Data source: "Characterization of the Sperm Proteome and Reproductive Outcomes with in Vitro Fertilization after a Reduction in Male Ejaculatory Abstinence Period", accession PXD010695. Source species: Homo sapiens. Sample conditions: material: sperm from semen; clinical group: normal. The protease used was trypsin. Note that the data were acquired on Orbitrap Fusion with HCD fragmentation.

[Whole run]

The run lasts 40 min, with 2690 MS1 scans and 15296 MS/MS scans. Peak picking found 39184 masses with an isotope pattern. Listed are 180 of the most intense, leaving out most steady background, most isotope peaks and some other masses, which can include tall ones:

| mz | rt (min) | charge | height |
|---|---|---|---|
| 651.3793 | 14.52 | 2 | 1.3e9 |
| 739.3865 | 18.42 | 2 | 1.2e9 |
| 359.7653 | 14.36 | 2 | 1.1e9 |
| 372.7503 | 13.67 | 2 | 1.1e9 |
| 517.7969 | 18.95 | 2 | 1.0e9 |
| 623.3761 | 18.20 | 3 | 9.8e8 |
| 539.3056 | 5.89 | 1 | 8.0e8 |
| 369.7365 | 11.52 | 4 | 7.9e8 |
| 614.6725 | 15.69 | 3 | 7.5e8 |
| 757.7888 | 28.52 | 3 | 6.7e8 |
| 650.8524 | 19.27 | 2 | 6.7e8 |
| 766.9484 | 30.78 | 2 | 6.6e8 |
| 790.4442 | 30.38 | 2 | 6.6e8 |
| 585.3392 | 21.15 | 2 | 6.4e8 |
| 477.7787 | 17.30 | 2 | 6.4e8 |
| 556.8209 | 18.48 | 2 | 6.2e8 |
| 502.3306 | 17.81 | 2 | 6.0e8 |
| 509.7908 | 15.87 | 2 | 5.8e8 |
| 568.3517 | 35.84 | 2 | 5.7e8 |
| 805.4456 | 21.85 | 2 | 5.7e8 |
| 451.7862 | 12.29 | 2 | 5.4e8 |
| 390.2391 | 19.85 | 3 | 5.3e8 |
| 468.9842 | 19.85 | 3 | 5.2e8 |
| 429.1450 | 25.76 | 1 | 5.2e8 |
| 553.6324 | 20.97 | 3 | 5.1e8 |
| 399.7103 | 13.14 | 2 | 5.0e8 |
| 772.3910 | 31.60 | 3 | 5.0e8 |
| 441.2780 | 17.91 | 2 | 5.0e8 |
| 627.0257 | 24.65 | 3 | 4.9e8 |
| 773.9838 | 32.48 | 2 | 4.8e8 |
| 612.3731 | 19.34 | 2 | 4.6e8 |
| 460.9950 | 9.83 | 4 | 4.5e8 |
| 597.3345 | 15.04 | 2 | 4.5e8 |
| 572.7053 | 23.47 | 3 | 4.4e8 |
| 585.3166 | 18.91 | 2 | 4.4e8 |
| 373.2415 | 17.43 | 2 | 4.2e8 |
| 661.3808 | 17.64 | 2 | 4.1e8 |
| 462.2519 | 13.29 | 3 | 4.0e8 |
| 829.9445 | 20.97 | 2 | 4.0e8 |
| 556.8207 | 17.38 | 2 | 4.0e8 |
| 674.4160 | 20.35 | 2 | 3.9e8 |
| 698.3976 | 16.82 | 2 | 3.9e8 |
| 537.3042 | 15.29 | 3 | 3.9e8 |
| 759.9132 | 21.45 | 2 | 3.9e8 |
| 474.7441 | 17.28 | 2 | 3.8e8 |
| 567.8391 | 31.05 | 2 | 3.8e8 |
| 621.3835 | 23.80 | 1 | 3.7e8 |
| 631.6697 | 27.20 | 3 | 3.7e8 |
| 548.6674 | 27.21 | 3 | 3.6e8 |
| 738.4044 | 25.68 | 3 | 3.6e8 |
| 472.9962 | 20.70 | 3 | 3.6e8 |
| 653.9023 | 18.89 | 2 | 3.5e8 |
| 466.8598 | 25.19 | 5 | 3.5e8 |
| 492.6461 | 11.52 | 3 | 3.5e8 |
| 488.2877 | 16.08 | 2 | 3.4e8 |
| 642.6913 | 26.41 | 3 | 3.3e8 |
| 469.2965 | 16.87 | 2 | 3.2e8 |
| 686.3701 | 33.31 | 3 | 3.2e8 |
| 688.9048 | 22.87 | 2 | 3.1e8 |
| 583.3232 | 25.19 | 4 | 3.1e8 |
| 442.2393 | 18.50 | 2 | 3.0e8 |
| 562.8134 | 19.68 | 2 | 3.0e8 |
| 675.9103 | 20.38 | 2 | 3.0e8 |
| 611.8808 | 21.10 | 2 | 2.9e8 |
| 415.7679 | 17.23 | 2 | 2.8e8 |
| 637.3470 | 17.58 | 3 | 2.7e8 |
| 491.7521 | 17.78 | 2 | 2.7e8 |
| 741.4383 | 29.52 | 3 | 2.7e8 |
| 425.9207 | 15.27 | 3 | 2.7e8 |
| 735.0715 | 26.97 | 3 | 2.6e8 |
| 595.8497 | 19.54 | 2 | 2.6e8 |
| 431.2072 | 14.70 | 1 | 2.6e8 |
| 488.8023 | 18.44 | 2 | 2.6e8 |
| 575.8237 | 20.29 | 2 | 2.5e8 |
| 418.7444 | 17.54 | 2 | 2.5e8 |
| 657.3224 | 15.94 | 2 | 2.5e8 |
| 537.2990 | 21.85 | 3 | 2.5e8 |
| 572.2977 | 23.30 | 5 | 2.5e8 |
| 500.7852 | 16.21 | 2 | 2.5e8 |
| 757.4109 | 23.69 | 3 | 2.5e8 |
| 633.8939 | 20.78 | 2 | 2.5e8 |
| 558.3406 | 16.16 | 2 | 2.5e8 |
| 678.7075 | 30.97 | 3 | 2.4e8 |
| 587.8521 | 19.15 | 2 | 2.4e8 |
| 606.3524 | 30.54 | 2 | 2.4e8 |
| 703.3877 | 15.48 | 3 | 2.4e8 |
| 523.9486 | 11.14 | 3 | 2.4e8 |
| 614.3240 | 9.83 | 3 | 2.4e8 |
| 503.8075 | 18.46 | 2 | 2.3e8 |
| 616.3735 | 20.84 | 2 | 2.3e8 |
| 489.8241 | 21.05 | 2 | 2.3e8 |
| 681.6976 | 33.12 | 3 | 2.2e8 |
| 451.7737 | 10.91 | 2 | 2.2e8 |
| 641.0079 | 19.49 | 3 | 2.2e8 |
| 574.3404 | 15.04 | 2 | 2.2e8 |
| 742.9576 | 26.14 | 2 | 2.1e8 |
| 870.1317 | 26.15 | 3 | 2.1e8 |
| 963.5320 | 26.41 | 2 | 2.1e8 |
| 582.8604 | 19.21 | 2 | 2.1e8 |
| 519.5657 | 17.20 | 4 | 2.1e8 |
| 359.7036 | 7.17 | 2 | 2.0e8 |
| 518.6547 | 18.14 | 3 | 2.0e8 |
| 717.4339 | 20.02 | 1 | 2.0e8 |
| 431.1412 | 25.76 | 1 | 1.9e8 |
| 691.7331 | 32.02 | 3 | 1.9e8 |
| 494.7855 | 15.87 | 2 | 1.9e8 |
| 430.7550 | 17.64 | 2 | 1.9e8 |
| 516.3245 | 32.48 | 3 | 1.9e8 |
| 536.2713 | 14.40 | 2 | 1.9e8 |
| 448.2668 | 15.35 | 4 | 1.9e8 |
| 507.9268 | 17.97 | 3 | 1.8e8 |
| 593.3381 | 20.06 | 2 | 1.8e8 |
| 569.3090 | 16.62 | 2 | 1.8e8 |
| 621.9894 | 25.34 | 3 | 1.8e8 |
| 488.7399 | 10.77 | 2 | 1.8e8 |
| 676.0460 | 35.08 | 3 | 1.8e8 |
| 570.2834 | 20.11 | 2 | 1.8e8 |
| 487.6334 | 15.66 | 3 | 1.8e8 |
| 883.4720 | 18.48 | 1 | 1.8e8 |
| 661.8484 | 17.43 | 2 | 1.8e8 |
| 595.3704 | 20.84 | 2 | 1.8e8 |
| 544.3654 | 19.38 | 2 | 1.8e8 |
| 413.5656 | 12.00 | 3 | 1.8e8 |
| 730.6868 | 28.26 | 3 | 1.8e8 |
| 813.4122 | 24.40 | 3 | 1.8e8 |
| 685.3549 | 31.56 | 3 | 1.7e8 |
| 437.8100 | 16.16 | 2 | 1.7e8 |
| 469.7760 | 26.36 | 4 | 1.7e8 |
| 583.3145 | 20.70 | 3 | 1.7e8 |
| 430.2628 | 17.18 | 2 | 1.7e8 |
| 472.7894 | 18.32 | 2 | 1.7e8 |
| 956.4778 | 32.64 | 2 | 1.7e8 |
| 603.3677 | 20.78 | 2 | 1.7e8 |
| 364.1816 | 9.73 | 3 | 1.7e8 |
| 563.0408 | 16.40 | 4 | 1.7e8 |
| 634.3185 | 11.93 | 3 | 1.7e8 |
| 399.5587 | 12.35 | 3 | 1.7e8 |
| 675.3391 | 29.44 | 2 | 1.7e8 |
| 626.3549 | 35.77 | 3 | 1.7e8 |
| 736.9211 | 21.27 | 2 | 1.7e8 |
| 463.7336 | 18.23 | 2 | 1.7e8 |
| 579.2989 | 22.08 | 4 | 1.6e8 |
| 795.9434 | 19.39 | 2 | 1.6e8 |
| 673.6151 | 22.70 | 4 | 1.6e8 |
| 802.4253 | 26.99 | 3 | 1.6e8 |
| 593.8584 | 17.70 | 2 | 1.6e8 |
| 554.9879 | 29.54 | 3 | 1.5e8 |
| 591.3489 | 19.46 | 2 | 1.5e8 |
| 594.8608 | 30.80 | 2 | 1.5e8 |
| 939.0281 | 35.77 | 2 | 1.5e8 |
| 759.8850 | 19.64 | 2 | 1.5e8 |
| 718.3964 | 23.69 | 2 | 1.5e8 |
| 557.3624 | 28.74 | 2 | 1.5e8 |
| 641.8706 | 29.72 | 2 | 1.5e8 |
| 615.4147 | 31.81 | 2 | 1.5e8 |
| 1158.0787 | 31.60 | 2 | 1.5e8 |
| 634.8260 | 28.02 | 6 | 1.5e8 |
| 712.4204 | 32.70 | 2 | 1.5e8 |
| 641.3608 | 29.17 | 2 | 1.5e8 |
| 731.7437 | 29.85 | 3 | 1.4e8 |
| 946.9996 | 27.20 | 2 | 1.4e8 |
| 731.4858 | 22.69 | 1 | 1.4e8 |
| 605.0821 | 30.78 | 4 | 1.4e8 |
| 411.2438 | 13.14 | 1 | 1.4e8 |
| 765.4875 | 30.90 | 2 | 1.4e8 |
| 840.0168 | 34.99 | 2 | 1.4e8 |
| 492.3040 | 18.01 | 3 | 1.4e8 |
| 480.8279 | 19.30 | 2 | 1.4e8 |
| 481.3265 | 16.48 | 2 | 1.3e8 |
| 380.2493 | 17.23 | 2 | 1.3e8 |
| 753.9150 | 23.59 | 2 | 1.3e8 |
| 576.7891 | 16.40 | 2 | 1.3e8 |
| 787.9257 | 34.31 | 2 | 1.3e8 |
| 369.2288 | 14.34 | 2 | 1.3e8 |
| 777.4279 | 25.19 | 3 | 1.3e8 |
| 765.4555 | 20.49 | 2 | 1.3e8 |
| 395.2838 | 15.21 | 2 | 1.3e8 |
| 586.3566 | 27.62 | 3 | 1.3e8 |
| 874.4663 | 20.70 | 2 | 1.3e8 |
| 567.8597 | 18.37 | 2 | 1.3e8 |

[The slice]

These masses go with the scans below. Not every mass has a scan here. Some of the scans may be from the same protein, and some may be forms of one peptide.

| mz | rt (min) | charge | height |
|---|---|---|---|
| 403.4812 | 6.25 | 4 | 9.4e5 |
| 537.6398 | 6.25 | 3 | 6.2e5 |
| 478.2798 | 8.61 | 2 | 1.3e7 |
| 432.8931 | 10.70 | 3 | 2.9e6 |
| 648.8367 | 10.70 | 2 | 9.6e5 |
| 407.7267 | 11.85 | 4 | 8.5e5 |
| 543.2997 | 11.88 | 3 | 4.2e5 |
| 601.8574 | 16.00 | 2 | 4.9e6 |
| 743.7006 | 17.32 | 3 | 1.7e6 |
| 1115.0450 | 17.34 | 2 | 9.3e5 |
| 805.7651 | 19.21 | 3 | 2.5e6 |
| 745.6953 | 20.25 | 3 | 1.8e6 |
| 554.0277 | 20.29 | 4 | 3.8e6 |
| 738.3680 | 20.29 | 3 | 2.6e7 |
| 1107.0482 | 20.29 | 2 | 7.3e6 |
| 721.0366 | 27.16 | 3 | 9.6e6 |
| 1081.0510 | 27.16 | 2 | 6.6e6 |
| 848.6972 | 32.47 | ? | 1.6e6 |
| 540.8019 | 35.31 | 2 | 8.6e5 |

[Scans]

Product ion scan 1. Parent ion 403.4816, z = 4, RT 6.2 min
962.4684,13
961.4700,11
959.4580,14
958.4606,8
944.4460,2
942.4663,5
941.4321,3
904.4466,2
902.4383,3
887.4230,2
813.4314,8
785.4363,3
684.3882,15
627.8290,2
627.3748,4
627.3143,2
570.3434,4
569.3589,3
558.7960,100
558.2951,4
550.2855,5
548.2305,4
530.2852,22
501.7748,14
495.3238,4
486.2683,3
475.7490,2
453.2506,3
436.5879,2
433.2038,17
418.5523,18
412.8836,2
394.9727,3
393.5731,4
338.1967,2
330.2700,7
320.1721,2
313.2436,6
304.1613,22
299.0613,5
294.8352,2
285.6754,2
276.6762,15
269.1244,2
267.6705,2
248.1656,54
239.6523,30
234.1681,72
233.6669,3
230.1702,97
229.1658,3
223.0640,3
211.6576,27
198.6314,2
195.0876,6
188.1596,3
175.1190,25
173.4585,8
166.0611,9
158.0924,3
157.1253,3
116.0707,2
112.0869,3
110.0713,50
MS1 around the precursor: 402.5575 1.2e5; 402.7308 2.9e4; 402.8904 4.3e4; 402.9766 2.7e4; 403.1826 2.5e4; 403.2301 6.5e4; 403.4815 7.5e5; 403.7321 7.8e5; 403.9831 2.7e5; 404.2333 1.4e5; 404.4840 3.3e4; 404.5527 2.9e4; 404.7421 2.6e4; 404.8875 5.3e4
Ranked matches:
- K[TMT6plex]HGGPK[TMT6plex]DEER (prob. 85%)
- [TMT6plex]-KHGGPK[TMT6plex]DEER (prob. 10%)
Source protein: Superoxide dismutase [Cu-Zn] (SOD1, P00441)
Labelled peaks, assuming the first:
* 110.0713 = immonium H
* 112.0869 = immonium R-NH3
* 158.0924 = y1-NH3
* 175.1190 = y1
* 195.0876 = internal HG
* 230.1702 = whole tag
* 239.6523 = b2-NH3++
* 248.1656 = b2++
* 267.6705 = b3-H2O++
* 276.6762 = b3++
* 304.1613 = y2
* 330.2700 = a1
* 393.5731 = b7+++
* 418.5523 = y9+++
* 433.2038 = y3
* 436.5879 = b8+++
* 453.2506 = y5++
* 495.3238 = b2
* 501.7748 = y6++
* 530.2852 = y7++
* 548.2305 = y4
* 550.2855 = y8-NH3++
* 558.7960 = y8++
* 569.3589 = internal GGPK[TMT6plex]
* 570.3434 = internal PK[TMT6plex]D

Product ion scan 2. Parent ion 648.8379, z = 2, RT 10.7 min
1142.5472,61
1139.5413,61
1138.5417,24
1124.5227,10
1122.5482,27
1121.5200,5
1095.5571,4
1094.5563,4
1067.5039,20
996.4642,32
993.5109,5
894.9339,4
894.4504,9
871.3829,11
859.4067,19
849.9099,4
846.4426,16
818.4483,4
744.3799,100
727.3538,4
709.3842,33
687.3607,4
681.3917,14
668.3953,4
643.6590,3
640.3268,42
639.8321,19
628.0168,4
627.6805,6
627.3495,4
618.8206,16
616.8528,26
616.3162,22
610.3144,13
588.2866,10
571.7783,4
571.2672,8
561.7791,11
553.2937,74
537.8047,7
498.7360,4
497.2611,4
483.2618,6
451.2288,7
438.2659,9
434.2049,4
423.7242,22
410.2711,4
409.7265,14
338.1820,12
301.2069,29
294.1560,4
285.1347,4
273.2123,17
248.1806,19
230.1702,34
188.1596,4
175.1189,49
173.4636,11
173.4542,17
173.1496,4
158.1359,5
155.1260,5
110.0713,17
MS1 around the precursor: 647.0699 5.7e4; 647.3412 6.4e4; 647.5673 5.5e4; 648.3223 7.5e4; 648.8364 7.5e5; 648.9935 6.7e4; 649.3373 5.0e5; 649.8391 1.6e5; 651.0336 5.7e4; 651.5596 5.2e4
Ranked matches:
- [TMT6plex]-AHDGVHFER (prob. 99%)
Source protein: Phosphoethanolamine/phosphocholine phosphatase (PHOSPHO1, Q8TCT1)
Labelled peaks:
* 110.0713 = immonium H
* 175.1189 = y1
* 230.1702 = whole tag
* 273.2123 = a1
* 285.1347 = internal HF
* 294.1560 = internal GVH
* 301.2069 = b1
* 410.2711 = a2
* 423.7242 = b6++
* 434.2049 = y3-NH3
* 438.2659 = b2
* 451.2288 = y3
* 497.2611 = b7++
* 498.7360 = y8++
* 553.2937 = b3
* 561.7791 = b8++
* 571.2672 = y4-NH3
* 588.2866 = y4
* 610.3144 = b4
* 639.8321 = prec-H2O++
* 640.3268 = prec-NH3++
* 681.3917 = a5
* 687.3607 = y5
* 709.3842 = b5
* 727.3538 = y6-NH3
* 744.3799 = y6
* 818.4483 = a6
* 846.4426 = b6
* 859.4067 = y7
* 993.5109 = b7
* 996.4642 = y8
* 1094.5563 = a8
* 1095.5571 = a8 iso1
* 1122.5482 = b8

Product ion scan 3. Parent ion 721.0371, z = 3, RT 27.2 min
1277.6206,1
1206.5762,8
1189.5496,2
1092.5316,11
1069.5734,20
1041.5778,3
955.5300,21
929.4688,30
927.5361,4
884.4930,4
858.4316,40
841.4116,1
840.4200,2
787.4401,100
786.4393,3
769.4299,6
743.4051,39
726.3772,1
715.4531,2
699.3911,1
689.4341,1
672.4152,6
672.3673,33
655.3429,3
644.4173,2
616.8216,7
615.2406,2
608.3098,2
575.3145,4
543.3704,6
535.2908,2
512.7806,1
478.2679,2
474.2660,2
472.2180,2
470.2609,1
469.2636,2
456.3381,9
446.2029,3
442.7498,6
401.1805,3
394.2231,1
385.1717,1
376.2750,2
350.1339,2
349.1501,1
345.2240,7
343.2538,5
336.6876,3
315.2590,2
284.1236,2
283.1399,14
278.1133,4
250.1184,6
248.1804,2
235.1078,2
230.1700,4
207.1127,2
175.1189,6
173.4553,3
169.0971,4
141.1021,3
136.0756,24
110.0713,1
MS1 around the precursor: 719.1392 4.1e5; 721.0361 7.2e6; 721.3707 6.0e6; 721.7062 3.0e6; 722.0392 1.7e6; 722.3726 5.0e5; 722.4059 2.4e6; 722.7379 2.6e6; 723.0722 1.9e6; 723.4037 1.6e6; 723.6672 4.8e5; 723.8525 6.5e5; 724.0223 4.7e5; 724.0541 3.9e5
Ranked matches:
- [TMT6plex]-LLSEDPANYADAPTEGIR (prob. 99%)
Source protein: 5-oxoprolinase (OPLAH, O14841)
Labelled peaks:
* 136.0756 = immonium Y
* 141.1021 = internal PA-CO
* 169.0971 = internal PA
* 175.1189 = y1
* 207.1127 = internal YA-CO
* 230.1700 = whole tag
* 235.1078 = internal YA
* 250.1184 = internal NY-CO
* 278.1133 = internal NY
* 283.1399 = internal PAN
* 284.1236 = internal DPA
* 315.2590 = a1
* 336.6876 = y6++
* 343.2538 = b1
* 345.2240 = y3
* 349.1501 = internal ANY
* 350.1339 = internal YAD
* 385.1717 = internal DAPT
* 446.2029 = internal PANY
* 456.3381 = b2
* 474.2660 = y4
* 543.3704 = b3
* 575.3145 = y5
* 644.4173 = a4
* 655.3429 = y6-NH3
* 672.3673 = y6
* 672.4152 = b4
* 726.3772 = y7-NH3
* 743.4051 = y7
* 769.4299 = b5-H2O
* 787.4401 = b5
* 840.4200 = y8-H2O
* 841.4116 = y8-NH3
* 858.4316 = y8
* 884.4930 = b6
* 927.5361 = a7
* 929.4688 = y9
* 955.5300 = b7
* 1041.5778 = a8
* 1069.5734 = b8
* 1092.5316 = y10
* 1189.5496 = y11-NH3
* 1206.5762 = y11
* 1277.6206 = y12

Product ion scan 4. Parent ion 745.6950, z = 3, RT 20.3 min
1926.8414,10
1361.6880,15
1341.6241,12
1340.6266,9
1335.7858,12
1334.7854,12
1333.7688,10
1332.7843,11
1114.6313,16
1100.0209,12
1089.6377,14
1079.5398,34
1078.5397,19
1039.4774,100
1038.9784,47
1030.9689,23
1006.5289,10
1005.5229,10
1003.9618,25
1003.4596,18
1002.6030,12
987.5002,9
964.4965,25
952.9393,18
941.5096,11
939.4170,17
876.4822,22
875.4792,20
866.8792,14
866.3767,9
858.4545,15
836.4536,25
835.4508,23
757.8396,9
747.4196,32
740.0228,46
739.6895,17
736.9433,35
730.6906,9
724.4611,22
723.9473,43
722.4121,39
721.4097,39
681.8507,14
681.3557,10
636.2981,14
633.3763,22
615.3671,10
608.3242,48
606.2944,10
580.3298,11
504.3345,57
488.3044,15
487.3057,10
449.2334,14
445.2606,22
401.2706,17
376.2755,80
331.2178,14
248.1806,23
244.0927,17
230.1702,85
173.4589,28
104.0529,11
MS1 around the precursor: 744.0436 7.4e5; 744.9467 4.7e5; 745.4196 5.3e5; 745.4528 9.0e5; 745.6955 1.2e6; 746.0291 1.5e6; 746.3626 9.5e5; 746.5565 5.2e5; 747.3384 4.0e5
Ranked matches:
- [TMT6plex]-TNYINENMEQNEQK[TMT6plex] with a sodium ion in place of a proton (+21.982 Da) (unlocalised) (prob. 90%)
Source protein: Leucine-rich repeat-containing protein 37B (LRRC37B, Q96QE4)
Labelled peaks:
* 104.0529 = immonium M
* 230.1702 = whole tag
* 331.2178 = b1
* 376.2755 = y1
* 445.2606 = b2
* 487.3057 = y2-NH3
* 504.3345 = y2
* 580.3298 = a3
* 608.3242 = b3
* 615.3671 = y3-H2O
* 633.3763 = y3
* 636.2981 = y8++
* 721.4097 = b4
* 739.6895 = prec-H2O+++
* 740.0228 = prec-NH3+++
* 747.4196 = y4
* 757.8396 = y10++
* 835.4508 = b5
* 836.4536 = b5 iso1
* 858.4545 = y5-NH3
* 875.4792 = y5
* 876.4822 = y5 iso1
* 952.9393 = y13++
* 964.4965 = b6
* 1078.5397 = b7

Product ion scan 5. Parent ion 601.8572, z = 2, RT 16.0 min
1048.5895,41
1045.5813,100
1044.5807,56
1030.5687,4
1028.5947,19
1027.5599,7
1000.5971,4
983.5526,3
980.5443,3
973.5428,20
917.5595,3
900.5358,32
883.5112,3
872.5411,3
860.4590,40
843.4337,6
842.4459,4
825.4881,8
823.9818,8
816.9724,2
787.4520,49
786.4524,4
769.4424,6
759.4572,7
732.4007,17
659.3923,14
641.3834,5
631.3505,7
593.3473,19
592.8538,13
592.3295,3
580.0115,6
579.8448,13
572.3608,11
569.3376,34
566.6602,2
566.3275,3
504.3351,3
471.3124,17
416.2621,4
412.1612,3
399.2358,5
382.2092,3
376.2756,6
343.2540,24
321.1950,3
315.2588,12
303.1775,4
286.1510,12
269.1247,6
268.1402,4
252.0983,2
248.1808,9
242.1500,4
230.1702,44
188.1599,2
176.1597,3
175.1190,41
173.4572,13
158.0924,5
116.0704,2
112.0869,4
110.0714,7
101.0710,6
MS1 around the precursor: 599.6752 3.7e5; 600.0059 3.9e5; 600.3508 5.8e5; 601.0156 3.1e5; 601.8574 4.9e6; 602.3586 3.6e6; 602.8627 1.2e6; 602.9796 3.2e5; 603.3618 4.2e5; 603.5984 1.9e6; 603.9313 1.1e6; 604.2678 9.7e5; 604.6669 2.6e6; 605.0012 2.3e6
Ranked matches:
- [TMT6plex]-LQTSQLQR (prob. 99%)
Source protein: Trafficking protein particle complex subunit 13 (TRAPPC13, A5PLN9)
Labelled peaks:
* 101.0710 = immonium Q
* 112.0869 = immonium R-NH3
* 158.0924 = y1-NH3
* 175.1190 = y1
* 230.1702 = whole tag
* 242.1500 = internal QL
* 286.1510 = y2-NH3
* 303.1775 = y2
* 315.2588 = a1
* 343.2540 = b1
* 399.2358 = y3-NH3
* 416.2621 = y3
* 471.3124 = b2
* 572.3608 = b3
* 592.8538 = prec-H2O++
* 593.3473 = prec-NH3++
* 631.3505 = y5
* 641.3834 = b4-H2O
* 659.3923 = b4
* 732.4007 = y6
* 759.4572 = a5
* 769.4424 = b5-H2O
* 787.4520 = b5
* 842.4459 = y7-H2O
* 843.4337 = y7-NH3
* 860.4590 = y7
* 872.5411 = a6
* 883.5112 = b6-NH3
* 900.5358 = b6
* 1000.5971 = a7
* 1028.5947 = b7

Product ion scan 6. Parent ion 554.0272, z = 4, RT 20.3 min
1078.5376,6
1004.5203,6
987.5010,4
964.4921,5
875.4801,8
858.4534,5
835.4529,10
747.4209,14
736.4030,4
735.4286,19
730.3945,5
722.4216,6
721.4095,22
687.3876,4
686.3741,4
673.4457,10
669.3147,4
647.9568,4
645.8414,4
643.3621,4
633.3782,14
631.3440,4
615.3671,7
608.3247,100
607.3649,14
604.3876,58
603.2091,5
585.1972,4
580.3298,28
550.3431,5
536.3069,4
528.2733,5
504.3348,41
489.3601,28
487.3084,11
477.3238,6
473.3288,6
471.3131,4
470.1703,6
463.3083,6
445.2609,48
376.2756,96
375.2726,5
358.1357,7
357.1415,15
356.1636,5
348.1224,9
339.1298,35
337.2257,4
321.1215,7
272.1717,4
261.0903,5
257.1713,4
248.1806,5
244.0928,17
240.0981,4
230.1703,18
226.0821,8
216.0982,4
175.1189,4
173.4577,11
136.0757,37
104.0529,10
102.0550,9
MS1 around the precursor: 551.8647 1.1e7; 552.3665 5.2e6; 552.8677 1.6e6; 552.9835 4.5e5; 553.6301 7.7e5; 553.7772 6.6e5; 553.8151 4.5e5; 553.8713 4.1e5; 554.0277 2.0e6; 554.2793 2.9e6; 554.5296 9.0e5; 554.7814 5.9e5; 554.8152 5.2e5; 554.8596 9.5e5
Compared with scan 4, this peptide measures about 21.98 Da lighter. Recurring here: scan 4's b5, b6, b7, y1, y2, y3, y4 and y5.
Ranked matches:
- [TMT6plex]-TNYINENMEQNEQK[TMT6plex] (prob. 99%)
Source protein: Leucine-rich repeat-containing protein 37B (LRRC37B, Q96QE4)
Labelled peaks:
* 102.0550 = immonium E
* 104.0529 = immonium M
* 136.0757 = immonium Y
* 216.0982 = internal NE-CO
* 226.0821 = internal NE-H2O
* 230.1703 = whole tag
* 244.0928 = internal NE
* 261.0903 = internal ME
* 358.1357 = internal NEN
* 376.2756 = y1
* 445.2609 = b2
* 487.3084 = y2-NH3
* 504.3348 = y2
* 580.3298 = a3
* 608.3247 = b3
* 615.3671 = y3-H2O
* 633.3782 = y3
* 721.4095 = b4
* 730.3945 = y4-NH3
* 747.4209 = y4
* 835.4529 = b5
* 858.4534 = y5-NH3
* 875.4801 = y5
* 964.4921 = b6
* 987.5010 = y6-NH3
* 1004.5203 = y6
* 1078.5376 = b7

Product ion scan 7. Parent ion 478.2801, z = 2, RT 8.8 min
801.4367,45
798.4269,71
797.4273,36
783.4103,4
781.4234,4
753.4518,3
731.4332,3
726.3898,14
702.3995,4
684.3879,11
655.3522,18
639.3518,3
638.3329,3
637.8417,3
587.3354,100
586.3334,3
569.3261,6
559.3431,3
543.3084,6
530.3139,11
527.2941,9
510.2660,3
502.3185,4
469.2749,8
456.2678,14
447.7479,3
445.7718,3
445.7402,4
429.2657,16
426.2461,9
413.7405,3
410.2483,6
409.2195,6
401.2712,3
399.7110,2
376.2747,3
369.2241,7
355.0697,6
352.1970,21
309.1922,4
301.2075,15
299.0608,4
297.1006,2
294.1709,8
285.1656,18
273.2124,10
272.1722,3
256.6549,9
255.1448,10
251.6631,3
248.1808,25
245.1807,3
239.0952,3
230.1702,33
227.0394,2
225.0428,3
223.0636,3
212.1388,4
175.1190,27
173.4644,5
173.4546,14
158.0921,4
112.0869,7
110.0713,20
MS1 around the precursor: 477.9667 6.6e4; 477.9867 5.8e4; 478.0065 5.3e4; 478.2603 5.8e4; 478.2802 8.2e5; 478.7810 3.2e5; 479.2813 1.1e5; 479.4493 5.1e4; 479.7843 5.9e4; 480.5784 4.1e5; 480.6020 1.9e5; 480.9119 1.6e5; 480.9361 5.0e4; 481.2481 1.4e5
Ranked matches:
- [TMT6plex]-AQTGPPR (prob. 99%)
Source protein: 5-oxoprolinase (OPLAH, O14841)
Labelled peaks:
* 112.0869 = immonium R-NH3
* 158.0921 = y1-NH3
* 175.1190 = y1
* 230.1702 = whole tag
* 255.1448 = y2-NH3
* 272.1722 = y2
* 273.2124 = a1
* 301.2075 = b1
* 352.1970 = y3-NH3
* 369.2241 = y3
* 401.2712 = a2
* 409.2195 = y4-NH3
* 426.2461 = y4
* 429.2657 = b2
* 469.2749 = prec-H2O++
* 502.3185 = a3
* 510.2660 = y5-NH3
* 527.2941 = y5
* 530.3139 = b3
* 559.3431 = a4
* 569.3261 = b4-H2O
* 587.3354 = b4
* 655.3522 = y6
* 684.3879 = b5

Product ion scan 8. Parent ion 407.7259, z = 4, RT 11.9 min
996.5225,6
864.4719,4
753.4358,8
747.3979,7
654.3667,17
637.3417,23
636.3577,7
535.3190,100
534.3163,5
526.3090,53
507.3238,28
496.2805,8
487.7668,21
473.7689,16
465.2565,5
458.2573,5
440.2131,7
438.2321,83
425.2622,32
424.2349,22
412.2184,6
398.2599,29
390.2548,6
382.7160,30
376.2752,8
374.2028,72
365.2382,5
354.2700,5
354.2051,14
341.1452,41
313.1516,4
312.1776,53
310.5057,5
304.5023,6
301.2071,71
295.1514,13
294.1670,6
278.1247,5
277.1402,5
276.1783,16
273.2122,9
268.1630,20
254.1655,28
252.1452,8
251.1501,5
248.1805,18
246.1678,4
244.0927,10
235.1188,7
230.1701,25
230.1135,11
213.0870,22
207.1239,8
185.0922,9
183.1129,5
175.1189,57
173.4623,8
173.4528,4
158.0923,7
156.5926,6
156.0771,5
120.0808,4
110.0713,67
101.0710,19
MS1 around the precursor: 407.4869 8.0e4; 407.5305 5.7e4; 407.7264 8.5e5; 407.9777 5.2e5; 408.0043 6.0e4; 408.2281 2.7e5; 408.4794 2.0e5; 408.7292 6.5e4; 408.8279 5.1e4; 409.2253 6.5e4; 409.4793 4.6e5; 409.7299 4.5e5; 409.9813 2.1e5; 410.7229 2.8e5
Ranked matches:
- [TMT6plex]-APHPDQVQTLHR (prob. 99%)
Source protein: Leucine-rich repeat-containing protein 37B (LRRC37B, Q96QE4)
Labelled peaks:
* 101.0710 = immonium Q
* 110.0713 = immonium H
* 156.5926 = y2++
* 158.0923 = y1-NH3
* 175.1189 = y1
* 185.0922 = internal PD-CO
* 207.1239 = internal PH-CO
* 213.0870 = internal PD
* 230.1135 = internal QT
* 230.1701 = whole tag
* 235.1188 = internal PH
* 244.0927 = internal DQ
* 251.1501 = internal LH
* 268.1630 = b3++
* 273.2122 = a1
* 294.1670 = y2-H2O
* 295.1514 = y2-NH3
* 301.2071 = b1
* 312.1776 = y2
* 341.1452 = internal PDQ
* 374.2028 = b5++
* 398.2599 = b2
* 425.2622 = y3
* 438.2321 = b6++
* 440.2131 = internal PDQV
* 487.7668 = b7++
* 507.3238 = a3
* 526.3090 = y4
* 535.3190 = b3
* 636.3577 = y5-H2O
* 637.3417 = y5-NH3
* 654.3667 = y5
* 747.3979 = b5
* 753.4358 = y6
* 864.4719 = y7-NH3
* 996.5225 = y8

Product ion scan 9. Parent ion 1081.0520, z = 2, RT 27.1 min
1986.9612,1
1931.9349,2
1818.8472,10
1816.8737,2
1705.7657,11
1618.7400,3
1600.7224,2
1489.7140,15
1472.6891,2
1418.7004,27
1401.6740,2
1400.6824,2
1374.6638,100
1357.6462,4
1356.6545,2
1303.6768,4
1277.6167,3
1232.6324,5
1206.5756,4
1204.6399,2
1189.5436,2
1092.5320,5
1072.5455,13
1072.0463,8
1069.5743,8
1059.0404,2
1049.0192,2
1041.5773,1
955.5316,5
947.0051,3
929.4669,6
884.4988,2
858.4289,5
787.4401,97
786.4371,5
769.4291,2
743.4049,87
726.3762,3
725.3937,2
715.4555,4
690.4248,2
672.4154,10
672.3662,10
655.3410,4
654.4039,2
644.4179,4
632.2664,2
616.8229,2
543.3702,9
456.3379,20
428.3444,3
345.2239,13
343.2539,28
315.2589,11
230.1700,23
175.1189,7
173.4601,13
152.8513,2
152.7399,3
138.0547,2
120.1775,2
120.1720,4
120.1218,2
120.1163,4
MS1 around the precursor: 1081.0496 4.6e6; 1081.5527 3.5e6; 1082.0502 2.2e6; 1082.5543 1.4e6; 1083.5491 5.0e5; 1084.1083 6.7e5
The same neutral mass as scan 3, at another charge and at about the same time. Shared peaks include scan 3's y3, y6, y7, y8, y9, y10, y11 and y12.
Ranked matches:
- [TMT6plex]-LLSEDPANYADAPTEGIR (prob. 99%)
Source protein: 5-oxoprolinase (OPLAH, O14841)
Labelled peaks:
* 175.1189 = y1
* 230.1700 = whole tag
* 315.2589 = a1
* 343.2539 = b1
* 345.2239 = y3
* 428.3444 = a2
* 456.3379 = b2
* 543.3702 = b3
* 632.2664 = internal PANYAD
* 644.4179 = a4
* 654.4039 = b4-H2O
* 655.3410 = y6-NH3
* 672.3662 = y6
* 672.4154 = b4
* 725.3937 = y7-H2O
* 726.3762 = y7-NH3
* 743.4049 = y7
* 769.4291 = b5-H2O
* 787.4401 = b5
* 858.4289 = y8
* 884.4988 = b6
* 929.4669 = y9
* 955.5316 = b7
* 1041.5773 = a8
* 1069.5743 = b8
* 1072.0463 = prec-H2O++
* 1072.5455 = prec-NH3++
* 1092.5320 = y10
* 1189.5436 = y11-NH3
* 1204.6399 = a9
* 1206.5756 = y11
* 1232.6324 = b9
* 1277.6167 = y12
* 1303.6768 = b10
* 1356.6545 = y13-H2O
* 1357.6462 = y13-NH3
* 1374.6638 = y13
* 1400.6824 = b11-H2O
* 1401.6740 = b11-NH3
* 1418.7004 = b11
* 1600.7224 = y15-H2O
* 1618.7400 = y15
* 1705.7657 = y16
* 1816.8737 = b15
* 1818.8472 = y17

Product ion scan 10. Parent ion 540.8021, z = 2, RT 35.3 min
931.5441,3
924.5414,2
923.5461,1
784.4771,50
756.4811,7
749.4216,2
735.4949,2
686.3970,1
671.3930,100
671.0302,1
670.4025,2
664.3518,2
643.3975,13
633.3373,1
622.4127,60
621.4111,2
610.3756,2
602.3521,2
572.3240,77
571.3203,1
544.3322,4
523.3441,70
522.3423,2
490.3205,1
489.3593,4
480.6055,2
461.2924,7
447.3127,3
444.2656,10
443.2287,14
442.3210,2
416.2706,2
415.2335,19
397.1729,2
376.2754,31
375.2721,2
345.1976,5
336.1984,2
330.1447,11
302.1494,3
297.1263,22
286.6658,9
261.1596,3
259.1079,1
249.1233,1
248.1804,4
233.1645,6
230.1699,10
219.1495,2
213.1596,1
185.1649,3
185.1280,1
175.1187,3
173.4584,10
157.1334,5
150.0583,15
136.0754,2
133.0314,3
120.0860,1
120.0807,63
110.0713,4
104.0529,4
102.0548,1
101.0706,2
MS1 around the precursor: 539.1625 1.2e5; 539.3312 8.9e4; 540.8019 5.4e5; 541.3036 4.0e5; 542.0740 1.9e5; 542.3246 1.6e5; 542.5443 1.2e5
Ranked matches:
- [TMT6plex]-DVQVLFM (prob. 98%)
Source protein: 5-oxoprolinase (OPLAH, O14841)
Labelled peaks:
* 101.0706 = immonium Q
* 104.0529 = immonium M
* 120.0807 = immonium F
* 150.0583 = y1
* 185.1649 = internal VL-CO
* 213.1596 = internal VL
* 230.1699 = whole tag
* 233.1645 = internal LF-CO
* 261.1596 = internal LF
* 297.1263 = y2
* 345.1976 = b1
* 416.2706 = a2
* 444.2656 = b2
* 544.3322 = a3
* 572.3240 = b3
* 643.3975 = a4
* 671.3930 = b4
* 756.4811 = a5
* 784.4771 = b5
* 931.5441 = b6

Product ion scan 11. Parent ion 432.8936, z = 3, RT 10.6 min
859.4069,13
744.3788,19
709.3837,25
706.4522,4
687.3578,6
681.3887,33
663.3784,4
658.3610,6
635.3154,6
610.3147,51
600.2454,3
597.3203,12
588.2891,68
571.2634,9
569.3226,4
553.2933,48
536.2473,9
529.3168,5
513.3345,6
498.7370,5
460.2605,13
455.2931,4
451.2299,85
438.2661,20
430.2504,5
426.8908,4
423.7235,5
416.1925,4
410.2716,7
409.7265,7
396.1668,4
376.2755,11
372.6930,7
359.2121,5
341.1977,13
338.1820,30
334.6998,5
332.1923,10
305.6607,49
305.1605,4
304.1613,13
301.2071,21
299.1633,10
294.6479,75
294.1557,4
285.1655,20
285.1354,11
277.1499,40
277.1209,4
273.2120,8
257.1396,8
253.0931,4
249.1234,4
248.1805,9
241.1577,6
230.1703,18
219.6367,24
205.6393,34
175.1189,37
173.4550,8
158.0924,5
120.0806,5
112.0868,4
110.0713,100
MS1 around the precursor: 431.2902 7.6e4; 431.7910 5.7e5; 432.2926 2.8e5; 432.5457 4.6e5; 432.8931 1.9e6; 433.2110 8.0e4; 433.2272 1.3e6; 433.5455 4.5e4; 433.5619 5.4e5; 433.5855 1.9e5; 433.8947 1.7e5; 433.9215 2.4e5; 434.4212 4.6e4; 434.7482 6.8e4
The same neutral mass as scan 2, in a different charge state and at about the same time. Shared peaks include scan 2's b6++, y1, y3, y4, y5, y6, y7 and y8++.
Ranked matches:
- [TMT6plex]-AHDGVHFER (prob. 99%)
Source protein: Phosphoethanolamine/phosphocholine phosphatase (PHOSPHO1, Q8TCT1)
Labelled peaks:
* 110.0713 = immonium H
* 112.0868 = immonium R-NH3
* 120.0806 = immonium F
* 158.0924 = y1-NH3
* 175.1189 = y1
* 219.6367 = b2++
* 230.1703 = whole tag
* 253.0931 = internal HD
* 257.1396 = internal HF-CO
* 273.2120 = a1
* 277.1499 = b3++
* 285.1354 = internal HF
* 294.1557 = internal GVH
* 294.6479 = y4++
* 301.2071 = b1
* 304.1613 = y2
* 305.6607 = b4++
* 372.6930 = y6++
* 410.2716 = a2
* 423.7235 = b6++
* 426.8908 = prec-H2O+++
* 438.2661 = b2
* 451.2299 = y3
* 498.7370 = y8++
* 553.2933 = b3
* 571.2634 = y4-NH3
* 588.2891 = y4
* 610.3147 = b4
* 681.3887 = a5
* 687.3578 = y5
* 709.3837 = b5
* 744.3788 = y6
* 859.4069 = y7

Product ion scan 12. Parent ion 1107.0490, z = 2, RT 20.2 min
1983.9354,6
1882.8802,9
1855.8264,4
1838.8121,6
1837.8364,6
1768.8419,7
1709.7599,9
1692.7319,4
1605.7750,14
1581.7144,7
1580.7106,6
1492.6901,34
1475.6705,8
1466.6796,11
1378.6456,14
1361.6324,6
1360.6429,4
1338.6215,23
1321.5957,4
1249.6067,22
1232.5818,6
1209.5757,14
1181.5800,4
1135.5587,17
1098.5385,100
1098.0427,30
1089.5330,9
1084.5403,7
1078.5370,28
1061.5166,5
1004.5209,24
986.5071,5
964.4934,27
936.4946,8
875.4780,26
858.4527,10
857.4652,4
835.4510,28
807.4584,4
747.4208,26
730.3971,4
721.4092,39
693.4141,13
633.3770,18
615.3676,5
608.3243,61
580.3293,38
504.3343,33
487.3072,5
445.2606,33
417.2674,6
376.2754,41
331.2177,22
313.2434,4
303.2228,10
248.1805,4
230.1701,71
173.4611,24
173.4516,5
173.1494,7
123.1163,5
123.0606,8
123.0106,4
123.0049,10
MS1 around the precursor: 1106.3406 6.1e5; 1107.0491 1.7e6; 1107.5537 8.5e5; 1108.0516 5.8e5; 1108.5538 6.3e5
Same neutral mass as scan 6, in a different charge state and at about the same time. Shared peaks include that scan's b6, b7, y1, y2, y3, y4, y5 and y6.
Ranked matches:
- [TMT6plex]-TNYINENMEQNEQK[TMT6plex] (prob. 99%)
Source protein: Leucine-rich repeat-containing protein 37B (LRRC37B, Q96QE4)
Labelled peaks:
* 230.1701 = whole tag
* 303.2228 = a1
* 331.2177 = b1
* 376.2754 = y1
* 417.2674 = a2
* 445.2606 = b2
* 487.3072 = y2-NH3
* 504.3343 = y2
* 580.3293 = a3
* 608.3243 = b3
* 615.3676 = y3-H2O
* 633.3770 = y3
* 693.4141 = a4
* 721.4092 = b4
* 730.3971 = y4-NH3
* 747.4208 = y4
* 807.4584 = a5
* 835.4510 = b5
* 857.4652 = y5-H2O
* 858.4527 = y5-NH3
* 875.4780 = y5
* 936.4946 = a6
* 964.4934 = b6
* 986.5071 = y6-H2O
* 1004.5209 = y6
* 1061.5166 = b7-NH3
* 1078.5370 = b7
* 1098.0427 = prec-H2O++
* 1098.5385 = prec-NH3++
* 1135.5587 = y7
* 1181.5800 = a8
* 1209.5757 = b8
* 1232.5818 = y8-NH3
* 1249.6067 = y8
* 1321.5957 = b9-NH3
* 1338.6215 = b9
* 1360.6429 = y9-H2O
* 1361.6324 = y9-NH3
* 1378.6456 = y9
* 1466.6796 = b10
* 1475.6705 = y10-NH3
* 1492.6901 = y10
* 1580.7106 = b11
* 1581.7144 = b11 iso1
* 1605.7750 = y11
* 1692.7319 = b12-NH3
* 1709.7599 = b12
* 1768.8419 = y12
* 1837.8364 = b13
* 1882.8802 = y13

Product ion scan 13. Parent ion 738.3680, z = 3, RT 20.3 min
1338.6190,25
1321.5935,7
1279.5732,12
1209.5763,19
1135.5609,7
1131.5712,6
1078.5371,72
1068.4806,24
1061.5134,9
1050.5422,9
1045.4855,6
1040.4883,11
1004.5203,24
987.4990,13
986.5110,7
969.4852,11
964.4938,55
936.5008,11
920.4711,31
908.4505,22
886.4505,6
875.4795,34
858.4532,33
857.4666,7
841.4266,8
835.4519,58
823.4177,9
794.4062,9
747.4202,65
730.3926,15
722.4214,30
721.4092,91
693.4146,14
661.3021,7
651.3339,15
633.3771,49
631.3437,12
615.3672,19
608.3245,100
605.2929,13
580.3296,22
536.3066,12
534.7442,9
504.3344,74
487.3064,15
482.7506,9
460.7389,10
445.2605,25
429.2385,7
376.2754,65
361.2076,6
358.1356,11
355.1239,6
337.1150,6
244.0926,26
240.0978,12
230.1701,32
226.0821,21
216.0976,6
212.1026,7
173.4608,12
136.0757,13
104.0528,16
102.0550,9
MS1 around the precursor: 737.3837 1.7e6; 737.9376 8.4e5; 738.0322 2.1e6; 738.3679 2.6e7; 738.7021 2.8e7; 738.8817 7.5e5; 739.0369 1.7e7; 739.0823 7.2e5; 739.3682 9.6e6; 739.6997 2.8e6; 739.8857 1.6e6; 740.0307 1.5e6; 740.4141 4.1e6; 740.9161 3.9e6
The same neutral mass as scan 12, in a different charge state and at about the same time. Recurring here: scan 12's b9, y1, y2, y3, y4, y5, y6 and y7.
Ranked matches:
- [TMT6plex]-TNYINENMEQNEQK[TMT6plex] (prob. 99%)
Source protein: Leucine-rich repeat-containing protein 37B (LRRC37B, Q96QE4)
Labelled peaks:
* 102.0550 = immonium E
* 104.0528 = immonium M
* 136.0757 = immonium Y
* 216.0976 = internal NE-CO
* 226.0821 = internal NE-H2O
* 230.1701 = whole tag
* 244.0926 = internal NE
* 358.1356 = internal NEN
* 376.2754 = y1
* 429.2385 = y5-H2O++
* 445.2605 = b2
* 487.3064 = y2-NH3
* 504.3344 = y2
* 580.3296 = a3
* 608.3245 = b3
* 615.3672 = y3-H2O
* 633.3771 = y3
* 693.4146 = a4
* 721.4092 = b4
* 730.3926 = y4-NH3
* 747.4202 = y4
* 835.4519 = b5
* 857.4666 = y5-H2O
* 858.4532 = y5-NH3
* 875.4795 = y5
* 936.5008 = a6
* 964.4938 = b6
* 986.5110 = y6-H2O
* 987.4990 = y6-NH3
* 1004.5203 = y6
* 1050.5422 = a7
* 1061.5134 = b7-NH3
* 1078.5371 = b7
* 1135.5609 = y7
* 1209.5763 = b8
* 1321.5935 = b9-NH3
* 1338.6190 = b9

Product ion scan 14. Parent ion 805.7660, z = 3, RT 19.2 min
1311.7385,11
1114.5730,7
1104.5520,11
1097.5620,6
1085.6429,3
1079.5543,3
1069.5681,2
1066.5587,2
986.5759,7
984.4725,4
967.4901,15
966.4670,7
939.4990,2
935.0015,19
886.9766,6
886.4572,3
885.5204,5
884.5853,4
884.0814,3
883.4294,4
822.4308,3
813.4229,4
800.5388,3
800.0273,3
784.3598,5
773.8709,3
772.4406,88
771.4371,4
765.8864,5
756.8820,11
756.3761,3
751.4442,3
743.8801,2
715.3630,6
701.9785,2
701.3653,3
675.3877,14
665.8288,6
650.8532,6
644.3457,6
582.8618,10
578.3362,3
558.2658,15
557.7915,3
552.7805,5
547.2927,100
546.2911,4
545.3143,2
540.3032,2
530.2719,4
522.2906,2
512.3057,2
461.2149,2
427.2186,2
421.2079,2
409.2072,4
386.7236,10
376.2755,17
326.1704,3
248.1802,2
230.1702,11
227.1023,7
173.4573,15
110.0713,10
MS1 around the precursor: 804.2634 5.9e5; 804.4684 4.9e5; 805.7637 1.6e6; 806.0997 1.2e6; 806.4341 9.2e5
Ranked matches:
- [TMT6plex]-TTDPPPEHPEVTLPPSDK[TMT6plex] (prob. 99%)
Source protein: Leucine-rich repeat-containing protein 37B (LRRC37B, Q96QE4)
Labelled peaks:
* 110.0713 = immonium H
* 227.1023 = internal PE
* 230.1702 = whole tag
* 326.1704 = internal PEV
* 376.2755 = y1
* 386.7236 = y5++
* 421.2079 = internal PPPE
* 427.2186 = internal PEVT
* 461.2149 = internal PPEH
* 540.3032 = internal PEVTL
* 547.2927 = b3
* 552.7805 = b8++
* 558.2658 = internal PPPEH
* 578.3362 = y3
* 644.3457 = b4
* 665.8288 = b10++
* 675.3877 = y4
* 715.3630 = b11++
* 756.8820 = b12-H2O++
* 765.8864 = b12++
* 772.4406 = y5
* 813.4229 = b13-H2O++
* 822.4308 = b13++
* 885.5204 = y6
* 935.0015 = y15++
* 939.4990 = a7
* 967.4901 = b7
* 986.5759 = y7
* 1085.6429 = y8
* 1104.5520 = b8
* 1311.7385 = y10

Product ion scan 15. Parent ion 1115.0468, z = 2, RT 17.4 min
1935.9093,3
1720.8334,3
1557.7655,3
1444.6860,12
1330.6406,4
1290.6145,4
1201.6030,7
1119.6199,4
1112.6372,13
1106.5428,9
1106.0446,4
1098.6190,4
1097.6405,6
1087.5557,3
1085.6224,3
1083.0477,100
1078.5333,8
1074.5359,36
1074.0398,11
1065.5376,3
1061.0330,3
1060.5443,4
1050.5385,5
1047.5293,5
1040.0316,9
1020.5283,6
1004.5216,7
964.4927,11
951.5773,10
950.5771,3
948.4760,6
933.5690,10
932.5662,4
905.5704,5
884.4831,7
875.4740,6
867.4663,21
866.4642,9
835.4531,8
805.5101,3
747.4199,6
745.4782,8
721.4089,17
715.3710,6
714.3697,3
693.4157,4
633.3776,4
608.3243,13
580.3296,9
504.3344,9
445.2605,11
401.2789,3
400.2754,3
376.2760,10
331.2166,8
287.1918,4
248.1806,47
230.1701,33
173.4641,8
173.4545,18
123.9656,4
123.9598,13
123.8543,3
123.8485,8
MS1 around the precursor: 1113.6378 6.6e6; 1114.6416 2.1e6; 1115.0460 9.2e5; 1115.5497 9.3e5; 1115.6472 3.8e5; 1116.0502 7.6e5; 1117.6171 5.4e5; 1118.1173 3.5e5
Against scan 12, the neutral mass is about 16.00 Da heavier. The peaks in common include scan 12's b6, b7, y1, y2, y3, y4, y5 and y6.
Ranked matches:
- [TMT6plex]-TNYINENM[Oxidation]EQNEQK[TMT6plex] (prob. 99%)
Source protein: Leucine-rich repeat-containing protein 37B (LRRC37B, Q96QE4)
Labelled peaks:
* 230.1701 = whole tag
* 331.2166 = b1
* 376.2760 = y1
* 445.2605 = b2
* 504.3344 = y2
* 580.3296 = a3
* 608.3243 = b3
* 633.3776 = y3
* 693.4157 = a4
* 721.4089 = b4
* 747.4199 = y4
* 835.4531 = b5
* 875.4740 = y5
* 964.4927 = b6
* 1004.5216 = y6
* 1050.5385 = a7
* 1078.5333 = b7
* 1083.0477 = prec-CH4SO++
* 1087.5557 = y7-CH4SO
* 1106.0446 = prec-H2O++
* 1106.5428 = prec-NH3++
* 1201.6030 = y8-CH4SO
* 1290.6145 = b9-CH4SO
* 1330.6406 = y9-CH4SO
* 1444.6860 = y10-CH4SO
* 1557.7655 = y11-CH4SO
* 1720.8334 = y12-CH4SO

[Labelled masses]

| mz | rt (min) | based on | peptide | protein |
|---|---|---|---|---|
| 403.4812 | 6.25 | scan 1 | K[TMT6plex]HGGPK[TMT6plex]DEER (site uncertain) | SOD1 |
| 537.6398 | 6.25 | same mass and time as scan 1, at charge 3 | K[TMT6plex]HGGPK[TMT6plex]DEER (site uncertain) | SOD1 |
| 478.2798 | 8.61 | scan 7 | [TMT6plex]-AQTGPPR | OPLAH |
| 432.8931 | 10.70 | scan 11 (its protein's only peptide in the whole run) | [TMT6plex]-AHDGVHFER | PHOSPHO1 (rests on one peptide) |
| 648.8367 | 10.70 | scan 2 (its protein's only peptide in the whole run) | [TMT6plex]-AHDGVHFER | PHOSPHO1 (rests on one peptide) |
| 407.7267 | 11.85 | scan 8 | [TMT6plex]-APHPDQVQTLHR | LRRC37B |
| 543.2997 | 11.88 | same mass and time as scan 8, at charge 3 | [TMT6plex]-APHPDQVQTLHR | LRRC37B |
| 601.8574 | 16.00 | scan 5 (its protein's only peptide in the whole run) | [TMT6plex]-LQTSQLQR | TRAPPC13 (rests on one peptide) |
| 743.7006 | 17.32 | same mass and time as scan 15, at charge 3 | [TMT6plex]-TNYINENM[Oxidation]EQNEQK[TMT6plex] | LRRC37B |
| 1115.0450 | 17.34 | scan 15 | [TMT6plex]-TNYINENM[Oxidation]EQNEQK[TMT6plex] | LRRC37B |
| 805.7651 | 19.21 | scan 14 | [TMT6plex]-TTDPPPEHPEVTLPPSDK[TMT6plex] | LRRC37B |
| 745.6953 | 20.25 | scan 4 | [TMT6plex]-TNYINENMEQNEQK[TMT6plex] + a sodium ion in place of a proton (+21.982 Da) (site open) | LRRC37B |
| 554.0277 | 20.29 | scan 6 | [TMT6plex]-TNYINENMEQNEQK[TMT6plex] | LRRC37B |
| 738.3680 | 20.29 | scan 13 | [TMT6plex]-TNYINENMEQNEQK[TMT6plex] | LRRC37B |
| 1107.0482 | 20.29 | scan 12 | [TMT6plex]-TNYINENMEQNEQK[TMT6plex] | LRRC37B |
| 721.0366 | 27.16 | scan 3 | [TMT6plex]-LLSEDPANYADAPTEGIR | OPLAH |
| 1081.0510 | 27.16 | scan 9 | [TMT6plex]-LLSEDPANYADAPTEGIR | OPLAH |
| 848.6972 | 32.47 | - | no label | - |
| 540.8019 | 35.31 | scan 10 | [TMT6plex]-DVQVLFM | OPLAH |

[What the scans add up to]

- Scans 3, 7, 9 and 10: 3 peptides of 5-oxoprolinase (OPLAH, O14841). These scans cover residues 35-52, 262-268 and 652-658 of its 1288 residues.
- Scans 4, 6, 8, 12, 13, 14 and 15: 3 peptides of Leucine-rich repeat-containing protein 37B (LRRC37B, Q96QE4). These scans cover residues 386-403, 472-483 and 873-886 of its 947 residues.